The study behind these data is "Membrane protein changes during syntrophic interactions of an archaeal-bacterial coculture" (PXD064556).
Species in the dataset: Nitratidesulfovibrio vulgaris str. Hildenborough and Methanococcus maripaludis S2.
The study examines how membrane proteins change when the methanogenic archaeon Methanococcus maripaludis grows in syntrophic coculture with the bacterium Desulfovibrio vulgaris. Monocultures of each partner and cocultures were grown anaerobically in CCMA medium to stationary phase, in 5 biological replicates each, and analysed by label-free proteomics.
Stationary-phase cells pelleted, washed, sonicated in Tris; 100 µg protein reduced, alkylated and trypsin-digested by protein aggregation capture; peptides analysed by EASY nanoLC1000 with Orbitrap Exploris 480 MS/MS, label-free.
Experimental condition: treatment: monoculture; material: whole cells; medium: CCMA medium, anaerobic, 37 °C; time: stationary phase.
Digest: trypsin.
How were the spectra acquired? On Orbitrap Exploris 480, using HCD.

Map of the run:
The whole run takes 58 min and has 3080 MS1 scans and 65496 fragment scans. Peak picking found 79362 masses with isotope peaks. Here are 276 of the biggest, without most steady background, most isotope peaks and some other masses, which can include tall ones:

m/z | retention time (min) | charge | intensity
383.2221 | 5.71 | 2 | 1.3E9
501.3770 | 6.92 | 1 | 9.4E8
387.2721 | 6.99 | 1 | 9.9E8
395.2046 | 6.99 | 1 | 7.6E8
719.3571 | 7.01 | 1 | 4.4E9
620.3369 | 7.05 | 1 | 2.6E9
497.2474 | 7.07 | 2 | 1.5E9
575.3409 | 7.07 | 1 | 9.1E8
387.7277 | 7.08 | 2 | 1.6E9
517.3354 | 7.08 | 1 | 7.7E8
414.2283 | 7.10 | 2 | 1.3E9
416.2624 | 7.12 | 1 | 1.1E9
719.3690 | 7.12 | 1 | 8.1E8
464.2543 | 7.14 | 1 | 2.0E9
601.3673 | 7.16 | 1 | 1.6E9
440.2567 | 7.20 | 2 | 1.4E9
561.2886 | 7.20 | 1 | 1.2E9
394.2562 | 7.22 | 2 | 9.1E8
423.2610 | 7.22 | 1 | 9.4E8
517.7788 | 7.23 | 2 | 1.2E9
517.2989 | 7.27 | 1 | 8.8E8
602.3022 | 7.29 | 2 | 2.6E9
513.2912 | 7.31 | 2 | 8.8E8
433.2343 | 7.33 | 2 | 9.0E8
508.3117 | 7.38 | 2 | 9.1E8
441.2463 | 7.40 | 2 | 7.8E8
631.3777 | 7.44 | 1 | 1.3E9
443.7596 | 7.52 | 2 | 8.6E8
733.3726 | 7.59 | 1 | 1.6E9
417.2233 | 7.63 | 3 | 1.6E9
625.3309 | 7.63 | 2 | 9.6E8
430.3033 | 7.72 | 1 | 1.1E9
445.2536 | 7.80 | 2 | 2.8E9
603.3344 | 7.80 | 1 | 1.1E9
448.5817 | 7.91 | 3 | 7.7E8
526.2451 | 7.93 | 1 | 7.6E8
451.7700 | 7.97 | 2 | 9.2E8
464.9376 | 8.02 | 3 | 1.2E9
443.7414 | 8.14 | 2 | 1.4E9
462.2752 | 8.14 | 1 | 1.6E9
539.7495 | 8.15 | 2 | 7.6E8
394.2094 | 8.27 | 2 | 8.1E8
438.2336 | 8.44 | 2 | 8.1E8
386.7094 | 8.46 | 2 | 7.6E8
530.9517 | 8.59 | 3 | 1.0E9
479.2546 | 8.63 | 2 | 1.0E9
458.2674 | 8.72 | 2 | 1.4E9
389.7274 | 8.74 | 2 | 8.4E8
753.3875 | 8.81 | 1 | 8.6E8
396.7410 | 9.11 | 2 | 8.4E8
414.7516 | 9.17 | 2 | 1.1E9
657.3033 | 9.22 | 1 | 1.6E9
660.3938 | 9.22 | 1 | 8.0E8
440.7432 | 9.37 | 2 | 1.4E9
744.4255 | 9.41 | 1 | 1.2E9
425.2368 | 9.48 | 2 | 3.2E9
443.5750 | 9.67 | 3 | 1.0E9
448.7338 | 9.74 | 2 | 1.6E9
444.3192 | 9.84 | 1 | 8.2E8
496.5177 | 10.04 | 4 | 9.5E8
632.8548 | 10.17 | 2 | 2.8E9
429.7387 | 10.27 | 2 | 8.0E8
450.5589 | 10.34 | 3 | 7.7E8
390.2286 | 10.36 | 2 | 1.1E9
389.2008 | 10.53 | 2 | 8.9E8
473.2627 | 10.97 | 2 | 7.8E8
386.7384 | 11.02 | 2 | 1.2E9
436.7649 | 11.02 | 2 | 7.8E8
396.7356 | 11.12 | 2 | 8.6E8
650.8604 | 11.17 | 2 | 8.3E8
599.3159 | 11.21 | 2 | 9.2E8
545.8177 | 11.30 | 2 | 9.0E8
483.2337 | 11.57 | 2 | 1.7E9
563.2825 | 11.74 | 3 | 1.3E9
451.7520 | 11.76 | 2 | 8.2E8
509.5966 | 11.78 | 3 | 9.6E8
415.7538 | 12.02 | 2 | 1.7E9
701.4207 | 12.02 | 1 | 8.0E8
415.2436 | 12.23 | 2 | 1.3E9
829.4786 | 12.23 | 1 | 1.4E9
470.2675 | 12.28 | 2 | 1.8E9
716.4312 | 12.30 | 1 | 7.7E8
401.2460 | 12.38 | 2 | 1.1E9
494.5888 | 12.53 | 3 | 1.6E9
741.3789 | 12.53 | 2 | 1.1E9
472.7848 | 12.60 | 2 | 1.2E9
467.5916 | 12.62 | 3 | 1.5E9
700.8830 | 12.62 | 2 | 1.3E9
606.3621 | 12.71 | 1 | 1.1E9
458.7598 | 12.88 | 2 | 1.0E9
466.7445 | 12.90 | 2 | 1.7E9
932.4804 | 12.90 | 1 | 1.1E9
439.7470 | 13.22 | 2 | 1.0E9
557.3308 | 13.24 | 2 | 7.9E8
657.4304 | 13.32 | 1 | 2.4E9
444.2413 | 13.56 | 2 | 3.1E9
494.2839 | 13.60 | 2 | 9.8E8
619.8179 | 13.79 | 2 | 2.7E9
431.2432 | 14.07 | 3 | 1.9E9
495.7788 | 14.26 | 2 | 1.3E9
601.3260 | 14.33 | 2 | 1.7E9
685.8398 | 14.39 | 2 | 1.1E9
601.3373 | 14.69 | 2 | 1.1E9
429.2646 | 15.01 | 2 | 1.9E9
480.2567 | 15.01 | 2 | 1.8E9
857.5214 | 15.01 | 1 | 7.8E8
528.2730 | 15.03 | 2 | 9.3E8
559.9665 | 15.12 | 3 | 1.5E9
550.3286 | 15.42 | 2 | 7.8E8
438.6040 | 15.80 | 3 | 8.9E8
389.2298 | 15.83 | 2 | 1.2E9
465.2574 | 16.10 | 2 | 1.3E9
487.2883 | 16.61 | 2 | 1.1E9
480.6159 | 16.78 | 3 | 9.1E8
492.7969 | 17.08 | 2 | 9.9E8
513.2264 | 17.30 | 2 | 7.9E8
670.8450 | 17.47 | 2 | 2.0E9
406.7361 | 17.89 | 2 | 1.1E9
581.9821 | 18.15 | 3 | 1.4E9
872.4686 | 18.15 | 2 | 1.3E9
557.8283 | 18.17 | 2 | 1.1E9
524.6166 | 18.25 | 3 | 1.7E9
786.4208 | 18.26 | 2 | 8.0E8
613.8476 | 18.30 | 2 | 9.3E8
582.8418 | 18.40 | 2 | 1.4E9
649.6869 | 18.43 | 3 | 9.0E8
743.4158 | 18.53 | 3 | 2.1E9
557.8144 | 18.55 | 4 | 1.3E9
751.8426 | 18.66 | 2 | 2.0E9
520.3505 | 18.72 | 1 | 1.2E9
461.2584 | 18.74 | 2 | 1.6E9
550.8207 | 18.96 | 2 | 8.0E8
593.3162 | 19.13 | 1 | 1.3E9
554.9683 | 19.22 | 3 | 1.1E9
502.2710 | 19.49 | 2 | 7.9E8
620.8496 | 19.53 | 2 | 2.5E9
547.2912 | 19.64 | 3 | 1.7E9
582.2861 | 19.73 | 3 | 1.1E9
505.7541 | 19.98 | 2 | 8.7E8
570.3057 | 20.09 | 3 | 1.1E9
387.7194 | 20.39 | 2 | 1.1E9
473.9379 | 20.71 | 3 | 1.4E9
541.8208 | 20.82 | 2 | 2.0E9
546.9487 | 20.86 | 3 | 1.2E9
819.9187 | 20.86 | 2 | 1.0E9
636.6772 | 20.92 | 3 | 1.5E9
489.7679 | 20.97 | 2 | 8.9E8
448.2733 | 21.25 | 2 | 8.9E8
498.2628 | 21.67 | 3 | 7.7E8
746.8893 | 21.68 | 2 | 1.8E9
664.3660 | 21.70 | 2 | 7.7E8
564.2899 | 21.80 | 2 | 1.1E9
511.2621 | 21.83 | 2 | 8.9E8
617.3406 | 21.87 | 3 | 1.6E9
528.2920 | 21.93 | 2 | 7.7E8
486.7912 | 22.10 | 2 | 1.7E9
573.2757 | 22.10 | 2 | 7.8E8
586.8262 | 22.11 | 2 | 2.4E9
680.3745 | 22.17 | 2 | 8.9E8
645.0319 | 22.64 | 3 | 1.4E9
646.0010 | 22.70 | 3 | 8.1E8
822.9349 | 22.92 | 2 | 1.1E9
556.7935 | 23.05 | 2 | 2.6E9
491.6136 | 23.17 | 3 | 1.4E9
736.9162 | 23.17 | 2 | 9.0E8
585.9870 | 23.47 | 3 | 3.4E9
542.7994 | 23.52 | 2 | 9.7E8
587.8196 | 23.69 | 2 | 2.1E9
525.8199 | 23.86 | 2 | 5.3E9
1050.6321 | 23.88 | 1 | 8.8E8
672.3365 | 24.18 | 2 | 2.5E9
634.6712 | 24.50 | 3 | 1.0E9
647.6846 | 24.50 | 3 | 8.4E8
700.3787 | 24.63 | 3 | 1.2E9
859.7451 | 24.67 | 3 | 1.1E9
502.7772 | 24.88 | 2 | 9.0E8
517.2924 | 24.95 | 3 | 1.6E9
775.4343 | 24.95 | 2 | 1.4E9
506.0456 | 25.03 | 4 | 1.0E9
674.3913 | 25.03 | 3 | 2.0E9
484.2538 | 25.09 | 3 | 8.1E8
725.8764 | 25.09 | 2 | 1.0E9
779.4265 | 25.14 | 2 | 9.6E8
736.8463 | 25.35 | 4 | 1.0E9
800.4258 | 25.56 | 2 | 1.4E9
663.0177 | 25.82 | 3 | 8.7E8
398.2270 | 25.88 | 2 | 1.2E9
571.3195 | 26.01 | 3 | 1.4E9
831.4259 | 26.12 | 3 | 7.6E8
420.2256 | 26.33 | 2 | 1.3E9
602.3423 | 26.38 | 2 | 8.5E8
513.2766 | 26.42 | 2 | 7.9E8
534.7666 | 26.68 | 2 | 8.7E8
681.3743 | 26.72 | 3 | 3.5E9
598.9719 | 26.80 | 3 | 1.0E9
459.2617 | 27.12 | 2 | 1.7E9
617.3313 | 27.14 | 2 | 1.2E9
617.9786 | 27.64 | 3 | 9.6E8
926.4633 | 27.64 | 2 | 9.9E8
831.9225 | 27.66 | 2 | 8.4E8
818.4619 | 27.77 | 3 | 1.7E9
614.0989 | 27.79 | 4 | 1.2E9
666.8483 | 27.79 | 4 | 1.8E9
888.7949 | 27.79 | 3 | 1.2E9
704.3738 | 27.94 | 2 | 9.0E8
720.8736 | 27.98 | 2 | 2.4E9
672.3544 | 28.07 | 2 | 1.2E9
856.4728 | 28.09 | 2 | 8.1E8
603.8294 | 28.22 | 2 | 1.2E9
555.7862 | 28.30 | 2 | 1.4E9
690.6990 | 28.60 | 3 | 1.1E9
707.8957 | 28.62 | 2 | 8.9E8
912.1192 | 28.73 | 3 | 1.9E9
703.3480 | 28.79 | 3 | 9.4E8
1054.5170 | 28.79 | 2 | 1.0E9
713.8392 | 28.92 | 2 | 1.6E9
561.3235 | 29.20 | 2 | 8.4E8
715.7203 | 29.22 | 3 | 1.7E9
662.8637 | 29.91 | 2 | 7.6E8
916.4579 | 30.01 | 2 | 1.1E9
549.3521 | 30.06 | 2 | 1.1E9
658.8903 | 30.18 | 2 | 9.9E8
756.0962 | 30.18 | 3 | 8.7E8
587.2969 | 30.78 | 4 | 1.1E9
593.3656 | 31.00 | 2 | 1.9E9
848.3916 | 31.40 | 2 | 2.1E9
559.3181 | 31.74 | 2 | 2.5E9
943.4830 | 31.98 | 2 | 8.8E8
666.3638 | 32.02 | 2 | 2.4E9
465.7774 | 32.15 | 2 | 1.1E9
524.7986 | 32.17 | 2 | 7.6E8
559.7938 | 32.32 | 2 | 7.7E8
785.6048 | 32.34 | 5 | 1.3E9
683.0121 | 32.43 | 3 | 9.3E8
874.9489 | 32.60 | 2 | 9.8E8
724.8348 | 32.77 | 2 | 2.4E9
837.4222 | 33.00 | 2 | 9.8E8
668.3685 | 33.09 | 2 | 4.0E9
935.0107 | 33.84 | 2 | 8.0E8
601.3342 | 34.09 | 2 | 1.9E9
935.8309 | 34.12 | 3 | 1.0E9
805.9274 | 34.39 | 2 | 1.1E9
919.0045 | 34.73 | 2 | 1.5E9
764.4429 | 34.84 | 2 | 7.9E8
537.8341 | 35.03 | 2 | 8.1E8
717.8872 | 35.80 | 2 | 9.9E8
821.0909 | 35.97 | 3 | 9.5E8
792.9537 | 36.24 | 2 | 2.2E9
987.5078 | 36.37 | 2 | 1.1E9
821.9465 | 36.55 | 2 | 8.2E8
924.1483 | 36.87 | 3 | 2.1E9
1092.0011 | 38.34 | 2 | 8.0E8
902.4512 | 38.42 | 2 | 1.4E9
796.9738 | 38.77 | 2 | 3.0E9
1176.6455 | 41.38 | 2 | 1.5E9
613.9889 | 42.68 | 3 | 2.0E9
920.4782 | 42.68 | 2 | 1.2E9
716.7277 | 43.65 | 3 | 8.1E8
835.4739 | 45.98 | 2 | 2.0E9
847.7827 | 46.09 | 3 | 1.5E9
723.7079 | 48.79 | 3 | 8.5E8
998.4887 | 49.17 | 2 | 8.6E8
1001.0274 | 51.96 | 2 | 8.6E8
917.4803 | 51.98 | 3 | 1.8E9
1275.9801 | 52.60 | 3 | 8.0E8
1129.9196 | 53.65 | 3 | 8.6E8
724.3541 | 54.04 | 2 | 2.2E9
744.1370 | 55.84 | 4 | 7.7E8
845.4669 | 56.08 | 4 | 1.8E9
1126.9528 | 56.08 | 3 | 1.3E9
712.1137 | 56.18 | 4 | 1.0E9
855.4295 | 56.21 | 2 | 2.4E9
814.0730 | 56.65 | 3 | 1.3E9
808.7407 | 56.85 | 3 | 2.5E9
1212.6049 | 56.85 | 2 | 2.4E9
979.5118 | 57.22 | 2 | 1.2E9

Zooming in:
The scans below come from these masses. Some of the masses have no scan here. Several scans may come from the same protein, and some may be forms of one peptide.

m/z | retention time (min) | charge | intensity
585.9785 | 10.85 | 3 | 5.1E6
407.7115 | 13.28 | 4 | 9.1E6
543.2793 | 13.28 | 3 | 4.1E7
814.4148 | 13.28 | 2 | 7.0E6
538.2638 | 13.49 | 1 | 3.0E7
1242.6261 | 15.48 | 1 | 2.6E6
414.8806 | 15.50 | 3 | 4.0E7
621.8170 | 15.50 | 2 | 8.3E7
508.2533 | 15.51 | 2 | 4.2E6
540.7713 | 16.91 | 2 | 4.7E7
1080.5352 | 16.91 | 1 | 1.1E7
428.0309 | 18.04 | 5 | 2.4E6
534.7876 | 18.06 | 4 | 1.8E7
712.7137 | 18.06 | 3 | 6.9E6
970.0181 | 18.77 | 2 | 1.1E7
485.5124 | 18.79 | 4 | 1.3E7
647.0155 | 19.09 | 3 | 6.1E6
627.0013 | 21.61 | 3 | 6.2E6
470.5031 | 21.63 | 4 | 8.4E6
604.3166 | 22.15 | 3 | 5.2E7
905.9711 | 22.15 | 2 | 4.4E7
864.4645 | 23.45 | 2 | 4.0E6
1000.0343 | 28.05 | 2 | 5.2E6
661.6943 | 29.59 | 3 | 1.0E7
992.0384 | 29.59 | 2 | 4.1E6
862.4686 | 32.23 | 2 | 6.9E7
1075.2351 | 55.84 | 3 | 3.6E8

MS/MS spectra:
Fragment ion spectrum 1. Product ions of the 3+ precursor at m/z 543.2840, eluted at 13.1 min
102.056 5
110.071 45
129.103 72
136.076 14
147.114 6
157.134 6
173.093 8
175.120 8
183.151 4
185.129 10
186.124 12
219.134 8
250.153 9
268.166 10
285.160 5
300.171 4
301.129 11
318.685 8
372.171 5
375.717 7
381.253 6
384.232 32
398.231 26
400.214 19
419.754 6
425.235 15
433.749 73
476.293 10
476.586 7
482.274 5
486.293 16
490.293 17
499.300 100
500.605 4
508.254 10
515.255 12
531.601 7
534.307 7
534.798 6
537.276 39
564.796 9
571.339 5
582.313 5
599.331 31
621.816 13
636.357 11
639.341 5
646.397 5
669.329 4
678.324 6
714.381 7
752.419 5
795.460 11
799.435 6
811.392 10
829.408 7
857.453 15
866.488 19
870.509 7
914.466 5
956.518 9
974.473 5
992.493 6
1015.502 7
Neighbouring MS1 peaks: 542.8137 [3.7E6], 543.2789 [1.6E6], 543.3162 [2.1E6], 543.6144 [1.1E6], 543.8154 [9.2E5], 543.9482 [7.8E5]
Fragment annotation: y1 +R 175.120, y4 +PQV 499.300, y4^2 250.153, y5 +H 636.357, y5^2 318.685, y6 +Y 799.435, y6^2 400.214, y8 +TD 1015.502, y8^2 508.254, y9^2 +L 564.796, y10^2 +N 621.816, y12^3 +GK 476.586, b7 714.381, b8 +D 829.408, y4-17 482.274, b8-18 811.392, b9-18 974.473, a1 102.056, a2 173.093, precursor-18^3 537.276, Imm-H 110.071, Imm-Y 136.076
Matches:
1. EAGKNLTDYHPQVR: probable

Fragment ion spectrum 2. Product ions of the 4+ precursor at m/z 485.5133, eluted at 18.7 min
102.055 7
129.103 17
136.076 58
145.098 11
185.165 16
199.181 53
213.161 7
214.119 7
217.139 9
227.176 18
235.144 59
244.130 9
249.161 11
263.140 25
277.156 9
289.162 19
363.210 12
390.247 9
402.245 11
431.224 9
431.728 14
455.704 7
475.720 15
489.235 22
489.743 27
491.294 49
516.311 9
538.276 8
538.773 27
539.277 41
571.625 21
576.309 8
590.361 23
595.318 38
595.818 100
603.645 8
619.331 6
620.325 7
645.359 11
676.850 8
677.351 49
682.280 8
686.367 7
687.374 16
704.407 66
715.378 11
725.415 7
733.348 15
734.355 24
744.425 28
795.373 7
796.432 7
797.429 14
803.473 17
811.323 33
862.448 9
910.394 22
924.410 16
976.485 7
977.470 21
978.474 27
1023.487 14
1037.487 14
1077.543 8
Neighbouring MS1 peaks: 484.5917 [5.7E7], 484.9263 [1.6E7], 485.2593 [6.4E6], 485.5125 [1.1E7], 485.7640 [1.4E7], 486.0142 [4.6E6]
Fragment annotation: y3 +SRK 390.247, y4 +T 491.294, y5 +V 590.361, y6 +N 704.407, y7 +V 803.473, y7^2 402.245, y15^3 571.625, b2 +LL 227.176, b9 1037.487, y1-18 129.103, y6-17 687.374, a2 199.181, Imm-E 102.055
Matches:
1. LLSNHDEVEVVNVTSRK: probable

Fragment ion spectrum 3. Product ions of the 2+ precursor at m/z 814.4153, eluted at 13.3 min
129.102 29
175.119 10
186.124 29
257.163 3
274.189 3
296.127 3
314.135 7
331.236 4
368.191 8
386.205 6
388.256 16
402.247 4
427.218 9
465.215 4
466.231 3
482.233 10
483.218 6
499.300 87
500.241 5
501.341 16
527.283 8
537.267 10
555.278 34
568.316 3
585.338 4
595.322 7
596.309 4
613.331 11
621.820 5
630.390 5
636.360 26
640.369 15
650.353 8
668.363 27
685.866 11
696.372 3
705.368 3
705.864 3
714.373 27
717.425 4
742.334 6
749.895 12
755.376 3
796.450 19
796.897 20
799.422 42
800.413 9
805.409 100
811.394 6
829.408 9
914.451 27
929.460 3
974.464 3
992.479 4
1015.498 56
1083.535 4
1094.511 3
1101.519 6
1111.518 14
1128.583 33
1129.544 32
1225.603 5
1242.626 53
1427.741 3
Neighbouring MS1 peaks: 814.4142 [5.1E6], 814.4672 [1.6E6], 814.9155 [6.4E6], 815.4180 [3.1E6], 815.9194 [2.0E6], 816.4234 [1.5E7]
The same neutral mass as scan 1, at another charge and at about the same time. The peaks in common include that scan's b7, b8, y1, y4, y5, y6, y8 and y10^2.
Fragment annotation: y1 +R 175.119, y2 +V 274.189, y3 +Q 402.247, y4 +P 499.300, y5 +H 636.360, y6 +Y 799.422, y7 +D 914.451, y8 +T 1015.498, y9 +L 1128.583, y10 +N 1242.626, y10^2 621.820, y11^2 +K 685.866, y12 +G 1427.741, y13^2 +A 749.895, b4 386.205, b6 +NL 613.331, b7 +T 714.373, b8 +D 829.408, b9 +Y 992.479, y2-17 257.163, y10-17 1225.603, y12-18^2 705.368, y12-17^2 705.864, b4-18 368.191, b5-18 482.233, b5-17 483.218, b6-18 595.322, b6-17 596.309, b7-18 696.372, b8-18 811.394, b9-18 974.464, b10-18 1111.518, a6 585.338, precursor-18^2 805.409, internal GK 186.124
Matches:
1. EAGKNLTDYHPQVR: secure

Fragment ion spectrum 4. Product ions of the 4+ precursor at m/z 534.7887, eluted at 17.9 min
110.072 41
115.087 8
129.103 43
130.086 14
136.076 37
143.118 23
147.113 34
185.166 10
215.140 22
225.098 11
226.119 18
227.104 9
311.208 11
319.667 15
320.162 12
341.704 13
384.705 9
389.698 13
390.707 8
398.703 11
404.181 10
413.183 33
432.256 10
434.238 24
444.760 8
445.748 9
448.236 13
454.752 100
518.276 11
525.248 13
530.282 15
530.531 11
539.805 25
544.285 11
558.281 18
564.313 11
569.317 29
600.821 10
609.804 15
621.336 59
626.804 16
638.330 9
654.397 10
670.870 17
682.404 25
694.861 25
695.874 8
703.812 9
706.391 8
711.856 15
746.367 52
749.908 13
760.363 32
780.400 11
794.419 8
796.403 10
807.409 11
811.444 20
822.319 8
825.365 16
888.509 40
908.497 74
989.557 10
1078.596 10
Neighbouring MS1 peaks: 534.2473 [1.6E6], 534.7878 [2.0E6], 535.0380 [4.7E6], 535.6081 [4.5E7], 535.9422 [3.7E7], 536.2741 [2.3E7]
Fragment annotation: y1 +K 147.113, y3 +RE 432.256, y4 +H 569.317, y5 +L 682.404, y5^2 341.704, y6 +E 811.444, y7 +P 908.497, y7^2 454.752, y9 +GL 1078.596, y9^2 539.805, y10^2 +Y 621.336, y11^2 +V 670.870, y12^2 +A 706.391, y13^2 +S 749.908, b2 +HS 225.098, b6 638.330, b6^2 319.667, b8 +SA 796.403, b8^2 398.703, b9^2 +V 448.236, b11^2 +YG 558.281, y1-18 129.103, y1-17 130.086, y6-17 794.419, y7-18^2 445.748, b8-18^2 389.698, precursor-18^4 530.282, precursor-17^4 530.531, internal PE 227.104, internal VYG 320.162, Imm-H 110.072, Imm-Y 136.076
Matches:
1. HSGKIDSAVYGLPELHREK: secure

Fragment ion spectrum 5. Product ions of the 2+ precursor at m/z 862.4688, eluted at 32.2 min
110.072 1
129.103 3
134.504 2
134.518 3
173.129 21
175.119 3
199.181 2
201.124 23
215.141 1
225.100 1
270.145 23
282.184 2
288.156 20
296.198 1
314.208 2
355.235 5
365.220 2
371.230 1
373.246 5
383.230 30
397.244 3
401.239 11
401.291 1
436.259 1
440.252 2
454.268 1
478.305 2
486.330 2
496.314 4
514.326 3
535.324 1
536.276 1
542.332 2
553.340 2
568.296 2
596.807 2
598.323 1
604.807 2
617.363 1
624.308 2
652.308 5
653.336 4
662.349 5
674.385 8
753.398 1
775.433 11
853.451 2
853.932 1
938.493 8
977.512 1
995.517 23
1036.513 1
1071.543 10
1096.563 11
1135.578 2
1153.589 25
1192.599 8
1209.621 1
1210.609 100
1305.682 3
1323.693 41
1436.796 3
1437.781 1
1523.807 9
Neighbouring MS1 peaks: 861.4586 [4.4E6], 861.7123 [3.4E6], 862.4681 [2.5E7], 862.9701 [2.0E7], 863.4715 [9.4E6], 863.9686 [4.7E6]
Fragment annotation: y1 +R 175.119, y3 +LL 401.291, y5 +SE 617.363, y6 +G 674.385, y7 +T 775.433, y8 +Y 938.493, y9 +G 995.517, y10 +T 1096.563, y11 +G 1153.589, y12 +G 1210.609, y13 +I 1323.693, y13^2 662.349, y15 +SI 1523.807, b2 +TV 201.124, b3 +S 288.156, b4 +I 401.239, b5 +I 514.326, y9-18 977.512, y11-18 1135.578, y11-18^2 568.296, y12-18 1192.599, y12-18^2 596.807, y13-18 1305.682, y15-18^2 753.398, b3-18 270.145, b4-18 383.230, b5-18 496.314, b6-18 553.340, a2 173.129, a4 373.246, a5 486.330, internal SII-18 296.198, internal SII 314.208, internal SIIG 371.230
Matches:
1. TVSIIGGTGYTGSELLR: secure

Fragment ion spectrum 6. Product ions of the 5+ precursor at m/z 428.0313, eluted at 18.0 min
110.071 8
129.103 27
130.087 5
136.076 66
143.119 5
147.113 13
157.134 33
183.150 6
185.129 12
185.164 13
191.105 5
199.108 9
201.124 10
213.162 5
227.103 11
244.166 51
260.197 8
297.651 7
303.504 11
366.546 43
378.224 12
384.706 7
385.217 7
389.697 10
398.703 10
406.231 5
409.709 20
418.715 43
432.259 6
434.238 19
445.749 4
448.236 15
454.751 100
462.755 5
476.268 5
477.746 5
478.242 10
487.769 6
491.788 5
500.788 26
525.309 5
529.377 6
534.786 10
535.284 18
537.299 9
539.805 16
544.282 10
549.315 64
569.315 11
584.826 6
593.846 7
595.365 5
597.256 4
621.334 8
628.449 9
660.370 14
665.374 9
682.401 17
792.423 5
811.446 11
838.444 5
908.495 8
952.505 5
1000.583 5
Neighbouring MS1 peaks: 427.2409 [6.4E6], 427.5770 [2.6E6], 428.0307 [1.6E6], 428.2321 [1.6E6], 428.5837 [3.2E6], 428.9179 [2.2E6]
The same neutral mass as scan 4, in a different charge state and at about the same time. Recurring here: scan 4's y3, y4, y5, y6, y7, y7^2, y9^2 and y10^2.
Fragment annotation: y1 +K 147.113, y3 +RE 432.259, y4 +H 569.315, y5 +L 682.401, y6 +E 811.446, y6^2 406.231, y7 +P 908.495, y7^2 454.751, y7^3 303.504, y9^2 +GL 539.805, y10^2 +Y 621.334, b8^2 398.703, b9^2 +V 448.236, y1-18 129.103, y1-17 130.087, y5-17 665.374, y7-18^2 445.749, b8-18^2 389.697, precursor^4 534.786, Imm-H 110.071, Imm-Y 136.076
Matches:
1. HSGKIDSAVYGLPELHREK: secure

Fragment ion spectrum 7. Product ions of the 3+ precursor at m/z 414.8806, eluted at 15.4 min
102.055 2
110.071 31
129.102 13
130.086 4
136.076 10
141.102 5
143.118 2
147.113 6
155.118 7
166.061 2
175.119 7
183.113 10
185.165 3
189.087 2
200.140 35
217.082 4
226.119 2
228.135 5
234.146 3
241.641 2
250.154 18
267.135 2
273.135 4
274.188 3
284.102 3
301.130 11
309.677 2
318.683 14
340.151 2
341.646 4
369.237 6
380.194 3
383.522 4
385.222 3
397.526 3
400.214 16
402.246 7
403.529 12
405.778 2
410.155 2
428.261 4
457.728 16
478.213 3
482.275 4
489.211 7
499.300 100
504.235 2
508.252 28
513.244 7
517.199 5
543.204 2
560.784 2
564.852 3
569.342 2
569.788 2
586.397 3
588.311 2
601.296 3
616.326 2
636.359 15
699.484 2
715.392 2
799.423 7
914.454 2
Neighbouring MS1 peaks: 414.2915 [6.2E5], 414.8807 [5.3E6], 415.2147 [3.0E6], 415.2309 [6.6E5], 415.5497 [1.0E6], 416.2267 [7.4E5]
Compared with scan 3, the neutral mass is about 385.20 Da lighter. The peaks in common include that scan's y1, y2, y3, y4, y5, y6 and y7. Moved by the same mass: that scan's b6 to 228.135 (b2 here).
Fragment annotation: y1 +R 175.119, y2 +V 274.188, y3 +Q 402.246, y4 +P 499.300, y4^2 250.154, y5 +H 636.359, y5^2 318.683, y6 +Y 799.423, y6^2 400.214, y7 +D 914.454, y7^2 457.728, y8^2 +T 508.252, b2 +NL 228.135, y3-17 385.222, y4-17 482.275, y4-17^2 241.641, a2 200.140, internal TD-28 189.087, internal TD 217.082, internal PQ 226.119, internal YH-28 273.135, internal YH 301.130, Imm-H 110.071, Imm-Y 136.076
Matches:
1. NLTDYHPQVR: secure

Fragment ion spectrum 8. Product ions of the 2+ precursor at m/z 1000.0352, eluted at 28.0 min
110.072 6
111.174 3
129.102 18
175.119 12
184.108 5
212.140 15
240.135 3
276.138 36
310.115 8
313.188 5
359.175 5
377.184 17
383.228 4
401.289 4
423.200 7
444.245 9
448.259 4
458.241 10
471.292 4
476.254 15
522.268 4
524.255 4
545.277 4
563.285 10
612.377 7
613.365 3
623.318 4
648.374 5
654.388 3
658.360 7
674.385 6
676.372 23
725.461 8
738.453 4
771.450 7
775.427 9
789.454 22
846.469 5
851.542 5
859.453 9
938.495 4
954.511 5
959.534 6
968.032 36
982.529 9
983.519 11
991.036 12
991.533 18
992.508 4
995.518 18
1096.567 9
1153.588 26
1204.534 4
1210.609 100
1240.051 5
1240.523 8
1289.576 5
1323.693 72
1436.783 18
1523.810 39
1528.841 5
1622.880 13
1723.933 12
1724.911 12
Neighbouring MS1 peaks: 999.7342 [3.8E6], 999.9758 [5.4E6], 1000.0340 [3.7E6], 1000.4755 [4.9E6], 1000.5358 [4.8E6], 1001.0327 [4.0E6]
Against scan 5, the neutral mass is about 275.13 Da heavier. Shared peaks include that scan's y7, y8, y9, y10, y11, y12, y13 and y15. Moved by the same mass: scan 5's b2 to 476.254 (b4 here), b3 to 563.285 (b5 here), b4 to 676.372 (b6 here), b5 to 789.454 (b7 here).
Fragment annotation: y1 +R 175.119, y3 +LL 401.289, y6 +GSE 674.385, y7 +T 775.427, y8 +Y 938.495, y9 +G 995.518, y10 +T 1096.567, y11 +G 1153.588, y12 +G 1210.609, y13 +I 1323.693, y14 +I 1436.783, y15 +S 1523.810, y16 +V 1622.880, y17 +T 1723.933, b2 +M[Oxidation]K 276.138, b3 +T 377.184, b4 +V 476.254, b5 +S 563.285, b6 +I 676.372, b7 +I 789.454, b8 +G 846.469, b2-64 212.140, b3-64 313.188, b3-18 359.175, b4-18 458.241, b5-18 545.277, b6-64 612.377, b6-18 658.360, b7-64 725.461, b7-18 771.450, a4 448.259, a6 648.374, precursor-64^2 968.032, precursor-18^2 991.036, precursor-18^2 13C 991.533
Matches:
1. M[Oxidation]KTVSIIGGTGYTGSELLR: secure

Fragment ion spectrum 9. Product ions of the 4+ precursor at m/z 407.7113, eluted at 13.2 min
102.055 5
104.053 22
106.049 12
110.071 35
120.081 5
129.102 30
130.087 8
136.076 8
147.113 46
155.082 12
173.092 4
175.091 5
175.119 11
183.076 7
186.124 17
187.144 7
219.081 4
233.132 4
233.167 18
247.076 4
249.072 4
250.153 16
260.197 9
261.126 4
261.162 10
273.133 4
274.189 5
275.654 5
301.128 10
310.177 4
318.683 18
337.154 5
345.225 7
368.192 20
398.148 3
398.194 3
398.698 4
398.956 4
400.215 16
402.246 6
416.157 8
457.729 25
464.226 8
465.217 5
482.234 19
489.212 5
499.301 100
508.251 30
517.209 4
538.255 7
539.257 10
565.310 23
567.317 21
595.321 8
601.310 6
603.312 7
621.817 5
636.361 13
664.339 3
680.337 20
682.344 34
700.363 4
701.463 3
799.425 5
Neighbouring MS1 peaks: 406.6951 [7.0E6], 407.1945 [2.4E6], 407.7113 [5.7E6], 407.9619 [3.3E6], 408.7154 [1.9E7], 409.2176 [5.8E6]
Same neutral mass as scan 3, at another charge and at about the same time. Shared peaks include scan 3's y1, y2, y3, y4, y5, y6 and y10^2.
Fragment annotation: y1 +R 175.119, y2 +V 274.189, y3 +Q 402.246, y4 +P 499.301, y4^2 250.153, y5 +H 636.361, y5^2 318.683, y6 +Y 799.425, y6^2 400.215, y7^2 +D 457.729, y8^2 +T 508.251, y10^2 +NL 621.817, b2-18 183.076, b4-18 368.192, b5-18 482.234, b6-18 595.321, a1 102.055, a2 173.092, internal GK 186.124, internal YH 301.128, internal DYH 416.157, internal TDYH 517.209, Imm-H 110.071, Imm-Y 136.076
Matches:
1. EAGKNLTDYHPQVR: secure

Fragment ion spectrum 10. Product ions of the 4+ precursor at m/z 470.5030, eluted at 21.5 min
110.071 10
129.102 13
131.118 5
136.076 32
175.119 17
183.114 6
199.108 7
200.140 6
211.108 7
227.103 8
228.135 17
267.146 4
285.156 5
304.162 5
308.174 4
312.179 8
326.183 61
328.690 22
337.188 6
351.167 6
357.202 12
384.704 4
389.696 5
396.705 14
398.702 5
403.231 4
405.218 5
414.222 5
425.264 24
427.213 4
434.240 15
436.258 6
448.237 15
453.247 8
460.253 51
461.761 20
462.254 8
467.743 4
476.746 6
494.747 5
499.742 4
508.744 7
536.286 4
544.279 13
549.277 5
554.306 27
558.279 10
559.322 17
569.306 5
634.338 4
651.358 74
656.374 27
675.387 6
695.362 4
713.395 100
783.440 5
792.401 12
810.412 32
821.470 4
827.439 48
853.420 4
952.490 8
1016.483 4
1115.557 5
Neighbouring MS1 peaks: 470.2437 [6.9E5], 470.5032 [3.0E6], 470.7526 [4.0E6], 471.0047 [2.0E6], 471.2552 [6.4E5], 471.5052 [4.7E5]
Compared with scan 6, this peptide measures about 257.14 Da lighter. Recurring here: that scan's b8^2 and b9^2. Moved by the same mass: that scan's y3 to 175.119 (y1 here), y4 to 312.179 (y2 here), y5 to 425.264 (y3 here), y6 to 554.306 (y4 here), y7 to 651.358 (y5 here).
Fragment annotation: y1 +R 175.119, y2 +H 312.179, y3 +L 425.264, y4 +E 554.306, y5 +P 651.358, y5^2 326.183, y7 +GL 821.470, b8^2 398.702, b9^2 +V 448.237, b11 +YG 1115.557, b11^2 558.279, y5-17 634.338, y10-17^2 569.306, b8-18^2 389.696, b11-18^2 549.277, Imm-H 110.071, Imm-Y 136.076
Matches:
1. HSGKIDSAVYGLPELHR: secure

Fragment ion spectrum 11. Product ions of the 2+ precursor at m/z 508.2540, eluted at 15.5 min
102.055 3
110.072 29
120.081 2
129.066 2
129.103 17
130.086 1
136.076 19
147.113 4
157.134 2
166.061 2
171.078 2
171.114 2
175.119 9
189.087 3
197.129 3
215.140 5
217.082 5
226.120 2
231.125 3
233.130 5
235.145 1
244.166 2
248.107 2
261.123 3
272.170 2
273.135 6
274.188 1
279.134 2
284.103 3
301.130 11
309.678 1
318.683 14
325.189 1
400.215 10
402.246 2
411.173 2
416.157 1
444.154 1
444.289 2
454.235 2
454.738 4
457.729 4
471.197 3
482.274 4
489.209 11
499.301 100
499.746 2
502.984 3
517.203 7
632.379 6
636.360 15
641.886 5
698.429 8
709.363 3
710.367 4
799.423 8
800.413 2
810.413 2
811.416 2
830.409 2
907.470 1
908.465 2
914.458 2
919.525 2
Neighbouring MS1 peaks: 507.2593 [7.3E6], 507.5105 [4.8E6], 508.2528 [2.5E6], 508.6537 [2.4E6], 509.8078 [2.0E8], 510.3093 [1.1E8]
Relative to scan 7, the neutral mass is about 227.13 Da lighter. The two peak together, so the shorter may have broken off the longer in the ion source. Shared peaks include that scan's y3, y4, y5, y5^2, y6, y6^2, y7 and y7^2.
Fragment annotation: y1 +R 175.119, y2 +V 274.188, y3 +Q 402.246, y4 +P 499.301, y5 +H 636.360, y5^2 318.683, y6 +Y 799.423, y6^2 400.215, y7 +D 914.458, y7^2 457.729, b2 +TD 217.082, b4 +YH 517.203, y4-17 482.274, a2 189.087, a4 489.209, internal PQ 226.120, internal YH-28 273.135, internal YH 301.130, internal PQV 325.189, internal DYH 416.157, Imm-H 110.072, Imm-Y 136.076
Matches:
1. TDYHPQVR: secure

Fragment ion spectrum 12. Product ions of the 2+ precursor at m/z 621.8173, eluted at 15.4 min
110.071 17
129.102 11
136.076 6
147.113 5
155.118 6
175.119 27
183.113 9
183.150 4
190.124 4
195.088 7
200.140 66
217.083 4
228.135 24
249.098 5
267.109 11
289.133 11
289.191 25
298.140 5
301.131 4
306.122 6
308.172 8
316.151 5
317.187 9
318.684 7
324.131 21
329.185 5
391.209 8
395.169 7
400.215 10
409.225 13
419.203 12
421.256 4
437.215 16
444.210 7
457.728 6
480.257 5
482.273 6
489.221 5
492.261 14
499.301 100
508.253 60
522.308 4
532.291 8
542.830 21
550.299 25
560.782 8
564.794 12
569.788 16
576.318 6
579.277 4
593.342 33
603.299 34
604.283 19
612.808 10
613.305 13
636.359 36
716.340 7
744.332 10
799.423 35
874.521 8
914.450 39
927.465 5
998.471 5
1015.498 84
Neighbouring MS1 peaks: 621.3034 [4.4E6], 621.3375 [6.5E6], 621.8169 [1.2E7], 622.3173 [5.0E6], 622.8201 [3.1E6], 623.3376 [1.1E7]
Same neutral mass as scan 7, in a different charge state and at about the same time. Shared peaks include that scan's y4, y5, y5^2, y6, y6^2, y7, y7^2 and y8^2.
Fragment annotation: y1 +R 175.119, y4 +PQV 499.301, y5 +H 636.359, y5^2 318.684, y6 +Y 799.423, y6^2 400.215, y7 +D 914.450, y7^2 457.728, y8 +T 1015.498, y8^2 508.253, y9^2 +L 564.794, b2 +NL 228.135, b3 +T 329.185, b4 +D 444.210, b6 +YH 744.332, y4-17 482.273, y8-17 998.471, a2 200.140, a6 716.340, precursor-18^2 612.808, precursor-17^2 613.305, internal TD 217.083, internal YH 301.131, Imm-H 110.071, Imm-Y 136.076
Matches:
1. NLTDYHPQVR: secure

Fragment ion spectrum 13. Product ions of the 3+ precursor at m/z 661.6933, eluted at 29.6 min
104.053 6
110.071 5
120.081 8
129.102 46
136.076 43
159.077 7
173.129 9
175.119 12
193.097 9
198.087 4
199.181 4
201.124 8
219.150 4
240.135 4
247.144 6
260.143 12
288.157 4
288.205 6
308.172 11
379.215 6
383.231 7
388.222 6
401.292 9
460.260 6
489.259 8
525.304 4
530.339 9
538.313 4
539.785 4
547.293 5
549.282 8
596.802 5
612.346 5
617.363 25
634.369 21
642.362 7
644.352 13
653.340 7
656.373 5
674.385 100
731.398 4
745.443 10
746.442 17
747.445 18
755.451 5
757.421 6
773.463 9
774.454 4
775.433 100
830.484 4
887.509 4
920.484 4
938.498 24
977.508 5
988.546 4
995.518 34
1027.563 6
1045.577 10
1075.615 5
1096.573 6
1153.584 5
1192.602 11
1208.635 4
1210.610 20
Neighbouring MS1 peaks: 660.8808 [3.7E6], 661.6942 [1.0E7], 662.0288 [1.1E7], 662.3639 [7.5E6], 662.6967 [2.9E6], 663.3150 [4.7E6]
Against scan 8, the neutral mass is about 16.00 Da lighter. Shared peaks include scan 8's y3, y6, y7, y8, y9, y10, y11 and y12. Shifted by that mass: scan 8's b2 to 260.143, b4 to 460.260, b5 to 547.293, b7 to 773.463, b8 to 830.484.
Fragment annotation: y1 +R 175.119, y2 +L 288.205, y3 +L 401.292, y5 +SE 617.363, y6 +G 674.385, y7 +T 775.433, y7^2 388.222, y8 +Y 938.498, y9 +G 995.518, y10 +T 1096.573, y11 +G 1153.584, y12 +G 1210.610, b2 +MK 260.143, b4 +TV 460.260, b5 +S 547.293, b7 +II 773.463, b8 +G 830.484, b9 +G 887.509, b10 +T 988.546, b11 +G 1045.577, b12 +Y 1208.635, y6-18 656.373, y7-18 757.421, y7-18^2 379.215, y8-18 920.484, y9-18 977.508, y9-18^2 489.259, y10-18^2 539.785, y12-18 1192.602, y12-18^2 596.802, y13-18^2 653.340, b6-18 642.362, b7-18 755.451, b11-18 1027.563, internal GT 159.077, internal TV-28 173.129, internal TV 201.124, internal TVS 288.157, Imm-M 104.053, Imm-Y 136.076
Matches:
1. MKTVSIIGGTGYTGSELLR: secure

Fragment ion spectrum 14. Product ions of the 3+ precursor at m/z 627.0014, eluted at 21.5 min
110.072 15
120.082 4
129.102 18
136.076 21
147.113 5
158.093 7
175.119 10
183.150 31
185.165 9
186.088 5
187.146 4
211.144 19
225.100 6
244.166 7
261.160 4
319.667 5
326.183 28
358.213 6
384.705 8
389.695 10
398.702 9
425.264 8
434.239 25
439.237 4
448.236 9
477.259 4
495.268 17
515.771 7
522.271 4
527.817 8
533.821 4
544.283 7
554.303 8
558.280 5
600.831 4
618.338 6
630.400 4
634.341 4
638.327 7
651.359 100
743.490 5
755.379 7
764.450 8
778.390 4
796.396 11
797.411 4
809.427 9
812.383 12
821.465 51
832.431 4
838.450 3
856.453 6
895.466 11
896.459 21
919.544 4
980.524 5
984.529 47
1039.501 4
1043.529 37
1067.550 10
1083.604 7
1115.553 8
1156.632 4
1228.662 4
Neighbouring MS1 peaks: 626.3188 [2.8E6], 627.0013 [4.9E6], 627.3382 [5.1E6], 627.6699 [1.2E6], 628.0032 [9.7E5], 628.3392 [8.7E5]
The same neutral mass as scan 10, at another charge and at about the same time. Recurring here: scan 10's b11, b11^2, y1, y3, y4, y5, y5^2 and y7.
Fragment annotation: y1 +R 175.119, y3 +LH 425.264, y4 +E 554.303, y5 +P 651.359, y5^2 326.183, y6 +L 764.450, y7 +G 821.465, y8 +Y 984.529, y9 +V 1083.604, b2 +HS 225.100, b6 638.327, b6^2 319.667, b8 +SA 796.396, b8^2 398.702, b9 +V 895.466, b9^2 448.236, b11 +YG 1115.553, b11^2 558.280, y1-17 158.093, b8-18 778.390, b8-18^2 389.695, internal LP-28 183.150, internal LP 211.144, Imm-H 110.072, Imm-Y 136.076
Matches:
1. HSGKIDSAVYGLPELHR: secure

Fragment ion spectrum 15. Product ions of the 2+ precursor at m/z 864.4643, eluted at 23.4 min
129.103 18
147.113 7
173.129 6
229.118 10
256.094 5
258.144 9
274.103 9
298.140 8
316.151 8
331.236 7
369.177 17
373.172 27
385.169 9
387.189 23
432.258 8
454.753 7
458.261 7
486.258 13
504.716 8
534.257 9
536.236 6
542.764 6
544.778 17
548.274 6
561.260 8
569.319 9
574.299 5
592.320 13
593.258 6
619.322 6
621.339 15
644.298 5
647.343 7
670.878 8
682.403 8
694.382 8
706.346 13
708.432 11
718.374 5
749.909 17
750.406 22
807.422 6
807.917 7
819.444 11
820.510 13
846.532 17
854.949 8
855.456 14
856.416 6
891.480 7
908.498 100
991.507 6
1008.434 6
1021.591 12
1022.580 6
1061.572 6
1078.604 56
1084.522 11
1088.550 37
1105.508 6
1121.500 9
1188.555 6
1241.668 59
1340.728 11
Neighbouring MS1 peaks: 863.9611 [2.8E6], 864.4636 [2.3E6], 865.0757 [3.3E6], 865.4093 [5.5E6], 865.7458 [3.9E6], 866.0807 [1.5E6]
Fragment annotation: y1 +K 147.113, y3 +RE 432.258, y4 +H 569.319, y5 +L 682.403, y7 +PE 908.498, y7^2 454.753, y8 +L 1021.591, y9 +G 1078.604, y10 +Y 1241.668, y10^2 621.339, y11 +V 1340.728, y11^2 670.878, y13^2 +SA 749.909, y14^2 +D 807.422, b2 +ID 229.118, b3 +S 316.151, b4 +A 387.189, b5 +V 486.258, b7 +YG 706.346, y1-18 129.103, y2-18 258.144, y7-17 891.480, y9-17 1061.572, b3-18 298.140, b4-18 369.177, a5 458.261, precursor-18^2 854.949, precursor-17^2 855.456, internal DSA-18 256.094, internal DSA 274.103, internal DSAV 373.172, y13^2 13C 750.406, y14^2 13C 807.917
Matches:
1. IDSAVYGLPELHREK selected as M+1: secure

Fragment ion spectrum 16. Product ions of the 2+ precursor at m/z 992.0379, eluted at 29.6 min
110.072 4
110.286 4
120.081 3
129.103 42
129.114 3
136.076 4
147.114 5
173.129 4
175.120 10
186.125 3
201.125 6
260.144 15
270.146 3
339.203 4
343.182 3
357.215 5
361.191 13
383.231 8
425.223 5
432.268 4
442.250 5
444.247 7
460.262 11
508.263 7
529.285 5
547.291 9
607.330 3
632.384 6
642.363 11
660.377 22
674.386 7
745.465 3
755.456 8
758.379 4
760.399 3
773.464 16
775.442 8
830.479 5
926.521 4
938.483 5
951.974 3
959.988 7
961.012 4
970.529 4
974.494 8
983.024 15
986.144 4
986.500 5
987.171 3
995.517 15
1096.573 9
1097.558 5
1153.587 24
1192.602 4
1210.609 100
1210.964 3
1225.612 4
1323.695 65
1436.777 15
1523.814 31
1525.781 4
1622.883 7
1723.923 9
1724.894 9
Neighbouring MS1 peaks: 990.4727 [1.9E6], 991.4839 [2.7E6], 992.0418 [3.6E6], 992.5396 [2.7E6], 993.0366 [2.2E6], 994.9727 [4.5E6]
Same neutral mass as scan 13, in a different charge state and at about the same time. Shared peaks include that scan's b8, y1, y6, y7, y9, y10, y11 and y12.
Fragment annotation: y1 +R 175.120, y6 674.386, y7 +T 775.442, y9 +GY 995.517, y10 +T 1096.573, y11 +G 1153.587, y12 +G 1210.609, y13 +I 1323.695, y14 +I 1436.777, y15 +S 1523.814, y16 +V 1622.883, y17 +T 1723.923, y18^2 +K 926.521, b2 +MK 260.144, b3 +T 361.191, b4 +V 460.262, b5 +S 547.291, b6 +I 660.377, b7 +I 773.464, b8 +G 830.479, y12-18 1192.602, b3-18 343.182, b4-18 442.250, b5-18 529.285, b6-18 642.363, b7-18 755.456, a4 432.268, a6 632.384, a7 745.465, precursor-18^2 983.024, internal TV-28 173.129, internal TV 201.125, Imm-R 129.114, Imm-Y 136.076
Matches:
1. MKTVSIIGGTGYTGSELLR: secure

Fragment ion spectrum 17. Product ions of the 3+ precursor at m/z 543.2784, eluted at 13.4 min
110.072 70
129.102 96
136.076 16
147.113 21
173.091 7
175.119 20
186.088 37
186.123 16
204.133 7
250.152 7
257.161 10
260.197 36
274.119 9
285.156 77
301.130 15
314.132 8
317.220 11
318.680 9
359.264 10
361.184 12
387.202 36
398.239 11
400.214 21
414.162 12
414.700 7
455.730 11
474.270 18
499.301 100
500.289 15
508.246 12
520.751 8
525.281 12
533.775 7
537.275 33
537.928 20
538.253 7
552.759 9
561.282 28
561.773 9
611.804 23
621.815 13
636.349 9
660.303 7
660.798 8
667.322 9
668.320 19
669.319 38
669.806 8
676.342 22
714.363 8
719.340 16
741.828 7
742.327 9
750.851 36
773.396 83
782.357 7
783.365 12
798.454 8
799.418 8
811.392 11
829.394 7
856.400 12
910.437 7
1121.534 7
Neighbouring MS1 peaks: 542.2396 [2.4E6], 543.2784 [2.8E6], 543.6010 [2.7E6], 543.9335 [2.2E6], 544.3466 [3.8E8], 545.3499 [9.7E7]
The same neutral mass as scan 3, in a different charge state and at about the same time. Recurring here: scan 3's b8, y1, y4, y5, y6 and y10^2.
Fragment annotation: y1 +R 175.119, y4 +PQV 499.301, y4^2 250.152, y5 +H 636.349, y5^2 318.680, y6 +Y 799.418, y6^2 400.214, y8^2 +TD 508.246, y10^2 +NL 621.815, y12^2 +GK 714.363, b8 829.394, y2-17 257.161, b8-18 811.392, b12-17^2 669.319, a2 173.091, precursor-18^3 537.275, Imm-H 110.072, Imm-Y 136.076
Matches:
1. EAGKNLTDYHPQVR: secure

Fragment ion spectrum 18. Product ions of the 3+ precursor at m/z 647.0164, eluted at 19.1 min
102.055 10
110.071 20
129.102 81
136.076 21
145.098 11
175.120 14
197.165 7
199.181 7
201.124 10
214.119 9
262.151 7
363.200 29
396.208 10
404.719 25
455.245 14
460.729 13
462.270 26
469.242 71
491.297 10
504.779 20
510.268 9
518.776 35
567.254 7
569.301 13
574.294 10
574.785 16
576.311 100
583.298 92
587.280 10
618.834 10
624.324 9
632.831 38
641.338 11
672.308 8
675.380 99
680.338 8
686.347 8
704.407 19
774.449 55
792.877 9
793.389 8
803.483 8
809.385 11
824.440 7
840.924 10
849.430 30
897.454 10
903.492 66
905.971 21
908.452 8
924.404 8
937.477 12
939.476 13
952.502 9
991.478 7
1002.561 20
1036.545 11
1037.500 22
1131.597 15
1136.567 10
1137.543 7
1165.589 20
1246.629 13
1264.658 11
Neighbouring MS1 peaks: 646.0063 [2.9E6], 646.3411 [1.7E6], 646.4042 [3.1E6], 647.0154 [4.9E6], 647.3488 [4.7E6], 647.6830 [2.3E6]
Same neutral mass as scan 2, in a different charge state and at about the same time. Recurring here: that scan's b9, y4, y6 and y7.
Fragment annotation: y4 491.297, y6 +NV 704.407, y7 +V 803.483, b6 680.338, b7 +E 809.385, b8 +V 908.452, b9 +E 1037.500, b10 +V 1136.567, y1-18 129.102, a2 199.181, precursor-17^3 641.338, Imm-E 102.055, Imm-H 110.071
Matches:
1. LLSNHDEVEVVNVTSRK: probable

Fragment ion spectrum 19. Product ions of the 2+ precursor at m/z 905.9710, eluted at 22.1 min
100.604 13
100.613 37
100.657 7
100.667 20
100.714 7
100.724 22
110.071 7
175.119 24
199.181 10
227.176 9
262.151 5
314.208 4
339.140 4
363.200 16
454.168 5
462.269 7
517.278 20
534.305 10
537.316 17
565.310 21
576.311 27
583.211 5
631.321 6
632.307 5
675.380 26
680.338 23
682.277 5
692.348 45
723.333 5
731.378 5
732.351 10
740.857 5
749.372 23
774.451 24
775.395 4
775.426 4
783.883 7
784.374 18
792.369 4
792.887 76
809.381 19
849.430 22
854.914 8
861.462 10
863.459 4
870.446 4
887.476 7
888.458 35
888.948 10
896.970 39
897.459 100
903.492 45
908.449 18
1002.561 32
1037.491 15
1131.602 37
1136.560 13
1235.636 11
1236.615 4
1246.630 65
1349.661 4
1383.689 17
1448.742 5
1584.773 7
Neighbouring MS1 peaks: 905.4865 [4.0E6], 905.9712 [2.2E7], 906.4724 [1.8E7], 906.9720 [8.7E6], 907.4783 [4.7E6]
Against scan 2, this peptide measures about 128.10 Da lighter. The peaks in common include scan 2's b2 and b9. Shifted by that mass: scan 2's y3 to 262.151 (y2 here), y4 to 363.200 (y3 here), y5 to 462.269 (y4 here), y6 to 576.311 (y5 here), y7 to 675.380 (y6 here).
Fragment annotation: y1 +R 175.119, y2 +S 262.151, y3 +T 363.200, y4 +V 462.269, y5 +N 576.311, y6 +V 675.380, y7 +V 774.451, y8 +E 903.492, y9 +V 1002.561, y10 +E 1131.602, y11 +D 1246.630, y12 +H 1383.689, y12^2 692.348, y13^2 +N 749.372, y14 +S 1584.773, y14^2 792.887, y15^2 +L 849.430, b2 +LL 227.176, b3 +S 314.208, b5 +NH 565.310, b6 +D 680.338, b7 +E 809.381, b8 +V 908.449, b9 +E 1037.491, b10 +V 1136.560, b11 +V 1235.636, b12 +N 1349.661, b13 +V 1448.742, b14^2 +T 775.395, y13-17^2 740.857, y14-18^2 783.883, y14-17^2 784.374, a2 199.181, a5 537.316, precursor-18^2 896.970, precursor-17^2 897.459, internal SNH 339.140, internal SNHD 454.168, Imm-H 110.071
Matches:
1. LLSNHDEVEVVNVTSR: secure

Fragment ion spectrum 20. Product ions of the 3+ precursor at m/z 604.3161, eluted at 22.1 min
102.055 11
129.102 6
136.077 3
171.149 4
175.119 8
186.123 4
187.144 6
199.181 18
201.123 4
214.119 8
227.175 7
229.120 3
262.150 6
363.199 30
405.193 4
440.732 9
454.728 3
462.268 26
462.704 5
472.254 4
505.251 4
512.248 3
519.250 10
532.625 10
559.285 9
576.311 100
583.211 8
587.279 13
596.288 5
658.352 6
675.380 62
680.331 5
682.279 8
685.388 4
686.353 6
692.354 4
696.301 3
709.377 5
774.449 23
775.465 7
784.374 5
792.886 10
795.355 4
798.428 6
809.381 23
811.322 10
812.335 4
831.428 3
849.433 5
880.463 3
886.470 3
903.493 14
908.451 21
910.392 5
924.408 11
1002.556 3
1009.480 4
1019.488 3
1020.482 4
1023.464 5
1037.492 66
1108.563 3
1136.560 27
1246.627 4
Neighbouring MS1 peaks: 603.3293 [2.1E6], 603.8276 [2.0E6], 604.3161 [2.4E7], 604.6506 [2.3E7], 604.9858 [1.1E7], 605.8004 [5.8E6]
The same neutral mass as scan 19, in a different charge state and at about the same time. Recurring here: that scan's y6, y7, y8, y9, y11, y12^2, y14^2 and y15^2.
Fragment annotation: y1 +R 175.119, y2 +S 262.150, y3 +T 363.199, y4 +V 462.268, y5 +N 576.311, y6 +V 675.380, y7 +V 774.449, y8 +E 903.493, y9 +V 1002.556, y11 +DE 1246.627, y12^2 +H 692.354, y14^2 +SN 792.886, y15^2 +L 849.433, b2 +LL 227.175, b6 680.331, b7 +E 809.381, b7^2 405.193, b8 +V 908.451, b8^2 454.728, b9 +E 1037.492, b9^2 519.250, b10 +V 1136.560, y5-17 559.285, y6-17 658.352, y8-17 886.470, y14-17^2 784.374, b9-18 1019.488, a2 199.181, a10 1108.563, internal VN-28 186.123, internal LS 201.123, internal VN 214.119, internal EV 229.120, Imm-E 102.055
Matches:
1. LLSNHDEVEVVNVTSR: secure

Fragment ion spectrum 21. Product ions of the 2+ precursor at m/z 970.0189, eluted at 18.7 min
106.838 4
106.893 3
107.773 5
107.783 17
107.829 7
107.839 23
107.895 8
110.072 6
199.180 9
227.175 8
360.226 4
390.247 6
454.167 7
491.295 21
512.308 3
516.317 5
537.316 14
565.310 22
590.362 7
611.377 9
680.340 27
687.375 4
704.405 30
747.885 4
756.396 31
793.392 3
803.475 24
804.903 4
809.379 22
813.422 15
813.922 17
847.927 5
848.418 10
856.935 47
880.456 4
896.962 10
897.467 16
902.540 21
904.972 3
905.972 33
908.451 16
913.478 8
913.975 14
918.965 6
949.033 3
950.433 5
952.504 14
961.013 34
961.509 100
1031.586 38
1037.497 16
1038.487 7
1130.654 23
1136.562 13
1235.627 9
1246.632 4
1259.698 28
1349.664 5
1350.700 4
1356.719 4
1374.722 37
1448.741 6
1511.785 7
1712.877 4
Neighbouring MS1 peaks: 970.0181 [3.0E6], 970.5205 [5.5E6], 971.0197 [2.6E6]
The same neutral mass as scan 2, at another charge and at about the same time. Shared peaks include scan 2's b2, b9, y3, y4, y5, y6 and y7.
Fragment annotation: y3 +SRK 390.247, y4 +T 491.295, y5 +V 590.362, y6 +N 704.405, y7 +V 803.475, y8 +V 902.540, y9 +E 1031.586, y10 +V 1130.654, y11 +E 1259.698, y12 +D 1374.722, y13 +H 1511.785, y13^2 756.396, y14^2 +N 813.422, y15 +S 1712.877, y15^2 856.935, y16^2 +L 913.478, b2 +LL 227.175, b5 +SNH 565.310, b6 +D 680.340, b7 +E 809.379, b8 +V 908.451, b9 +E 1037.497, b10 +V 1136.562, b11 +V 1235.627, b12 +N 1349.664, b13 +V 1448.741, b16^2 +TSR 896.962, y6-17 687.375, y12-18 1356.719, y13-17^2 747.885, y14-17^2 804.903, y15-18^2 847.927, y15-17^2 848.418, y16-17^2 904.972, a2 199.180, a5 537.316, a8 880.456, precursor-18^2 961.013, precursor-17^2 961.509, internal SNHD 454.167, Imm-H 110.072, y14^2 13C 813.922, b16^2 13C 897.467, y16^2 13C 913.975
Matches:
1. LLSNHDEVEVVNVTSRK: secure

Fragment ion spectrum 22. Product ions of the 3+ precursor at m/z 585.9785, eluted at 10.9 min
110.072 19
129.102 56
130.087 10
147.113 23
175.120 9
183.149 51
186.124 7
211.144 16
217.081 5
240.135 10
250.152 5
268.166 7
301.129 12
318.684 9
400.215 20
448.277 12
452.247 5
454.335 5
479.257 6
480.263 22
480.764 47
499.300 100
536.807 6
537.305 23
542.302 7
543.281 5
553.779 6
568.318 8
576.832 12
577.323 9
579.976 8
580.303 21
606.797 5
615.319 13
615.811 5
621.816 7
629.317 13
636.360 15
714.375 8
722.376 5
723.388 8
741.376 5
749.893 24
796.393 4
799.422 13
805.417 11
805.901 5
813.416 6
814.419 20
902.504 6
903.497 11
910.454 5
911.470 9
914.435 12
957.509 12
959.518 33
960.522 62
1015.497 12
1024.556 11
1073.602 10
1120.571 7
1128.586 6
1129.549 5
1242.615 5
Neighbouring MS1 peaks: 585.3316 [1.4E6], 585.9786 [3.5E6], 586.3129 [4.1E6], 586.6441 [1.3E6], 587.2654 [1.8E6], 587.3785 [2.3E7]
Relative to scan 1, this peptide measures about 128.08 Da heavier. Recurring here: scan 1's y4, y4^2, y5, y5^2, y6, y6^2, y8 and y10^2. Moved by the same mass: that scan's b8 to 957.509 (b9 here).
Fragment annotation: y1 +R 175.120, y4 +PQV 499.300, y4^2 250.152, y5 +H 636.360, y5^2 318.684, y6 +Y 799.422, y6^2 400.215, y8 +TD 1015.497, y9 +L 1128.586, y10 +N 1242.615, y10^2 621.816, y12^2 +GK 714.375, y13^2 +A 749.893, y14^2 +E 814.419, y14^3 543.281, b9 957.509, b9^2 479.257, b10 +Y 1120.571, b11^2 +H 629.317, y13-17^2 741.376, y14-18^2 805.417, y14-17^2 805.901, b2-18 240.135, precursor-18^3 579.976, precursor-17^3 580.303, internal GK 186.124, internal TD 217.081, internal YH 301.129, Imm-H 110.072
Matches:
1. KEAGKNLTDYHPQVR: secure

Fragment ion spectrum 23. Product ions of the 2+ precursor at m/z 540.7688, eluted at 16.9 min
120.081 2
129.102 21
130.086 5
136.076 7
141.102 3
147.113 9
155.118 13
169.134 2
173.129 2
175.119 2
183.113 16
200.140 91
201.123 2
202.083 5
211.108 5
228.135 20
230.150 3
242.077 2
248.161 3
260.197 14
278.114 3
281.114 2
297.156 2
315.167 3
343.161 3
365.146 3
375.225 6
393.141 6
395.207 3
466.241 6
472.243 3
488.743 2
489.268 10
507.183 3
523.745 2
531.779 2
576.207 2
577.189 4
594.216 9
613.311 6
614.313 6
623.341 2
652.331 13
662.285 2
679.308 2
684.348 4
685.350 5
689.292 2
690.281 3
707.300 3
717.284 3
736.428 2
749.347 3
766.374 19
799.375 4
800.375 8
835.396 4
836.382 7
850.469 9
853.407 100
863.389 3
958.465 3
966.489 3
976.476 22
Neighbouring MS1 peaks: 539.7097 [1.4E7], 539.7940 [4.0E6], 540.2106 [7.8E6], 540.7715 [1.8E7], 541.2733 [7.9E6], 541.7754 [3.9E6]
Fragment annotation: y1 +K 147.113, y2 +L 260.197, y3 +D 375.225, y4 +N 489.268, y5 +Y 652.331, y6 +N 766.374, y7 +S 853.407, y8 +L 966.489, b2 +NL 228.135, b3 +S 315.167, y1-18 129.102, y1-17 130.086, y4-17 472.243, y6-17 749.347, y7-18 835.396, y7-17 836.382, b2-17 211.108, b3-18 297.156, b6-17 689.292, a2 200.140, internal LS-28 173.129, internal LS-18 183.113, internal LS 201.123, internal SN 202.083, internal NY 278.114, internal NDL 343.161, internal SNY 365.146, internal YND 393.141, internal NYND 507.183, Imm-Y 136.076
Matches:
1. NLSNYNDLK: secure

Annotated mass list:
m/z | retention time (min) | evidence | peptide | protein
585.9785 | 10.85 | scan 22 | KEAGKNLTDYHPQVR | argC
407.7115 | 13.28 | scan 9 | EAGKNLTDYHPQVR | argC
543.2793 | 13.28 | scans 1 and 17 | EAGKNLTDYHPQVR | argC
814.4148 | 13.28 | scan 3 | EAGKNLTDYHPQVR | argC
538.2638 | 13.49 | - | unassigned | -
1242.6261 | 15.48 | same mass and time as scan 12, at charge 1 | NLTDYHPQVR | argC
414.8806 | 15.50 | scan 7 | NLTDYHPQVR | argC
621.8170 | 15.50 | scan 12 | NLTDYHPQVR | argC
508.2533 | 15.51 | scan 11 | TDYHPQVR | argC
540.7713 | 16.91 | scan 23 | NLSNYNDLK | argC
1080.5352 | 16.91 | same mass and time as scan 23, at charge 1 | NLSNYNDLK | argC
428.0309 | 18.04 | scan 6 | HSGKIDSAVYGLPELHREK | argC
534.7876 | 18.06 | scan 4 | HSGKIDSAVYGLPELHREK | argC
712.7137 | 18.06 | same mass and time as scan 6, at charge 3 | HSGKIDSAVYGLPELHREK | argC
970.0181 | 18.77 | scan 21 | LLSNHDEVEVVNVTSRK | argC
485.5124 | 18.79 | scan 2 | LLSNHDEVEVVNVTSRK | argC
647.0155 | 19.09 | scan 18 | LLSNHDEVEVVNVTSRK | argC
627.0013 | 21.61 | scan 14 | HSGKIDSAVYGLPELHR | argC
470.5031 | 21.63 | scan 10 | HSGKIDSAVYGLPELHR | argC
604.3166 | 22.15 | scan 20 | LLSNHDEVEVVNVTSR | argC
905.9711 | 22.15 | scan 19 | LLSNHDEVEVVNVTSR | argC
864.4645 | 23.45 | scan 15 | IDSAVYGLPELHREK selected as M+1 | argC
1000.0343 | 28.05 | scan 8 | M[Oxidation]KTVSIIGGTGYTGSELLR | argC
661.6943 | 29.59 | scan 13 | MKTVSIIGGTGYTGSELLR | argC
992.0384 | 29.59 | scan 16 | MKTVSIIGGTGYTGSELLR | argC
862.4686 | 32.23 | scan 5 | TVSIIGGTGYTGSELLR | argC
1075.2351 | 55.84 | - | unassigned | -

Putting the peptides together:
- Scans 1, 2, 3, 4, 5, 6, 7, 8, 9, 10, 11, 12, 13, 14, 15, 16, 17, 18, 19, 20, 21, 22 and 23: 12 peptides of N-acetyl-gamma-glutamyl-phosphate reductase (argC, Q6M102). These scans cover residues 1-59 and 119-137 of its 343 residues.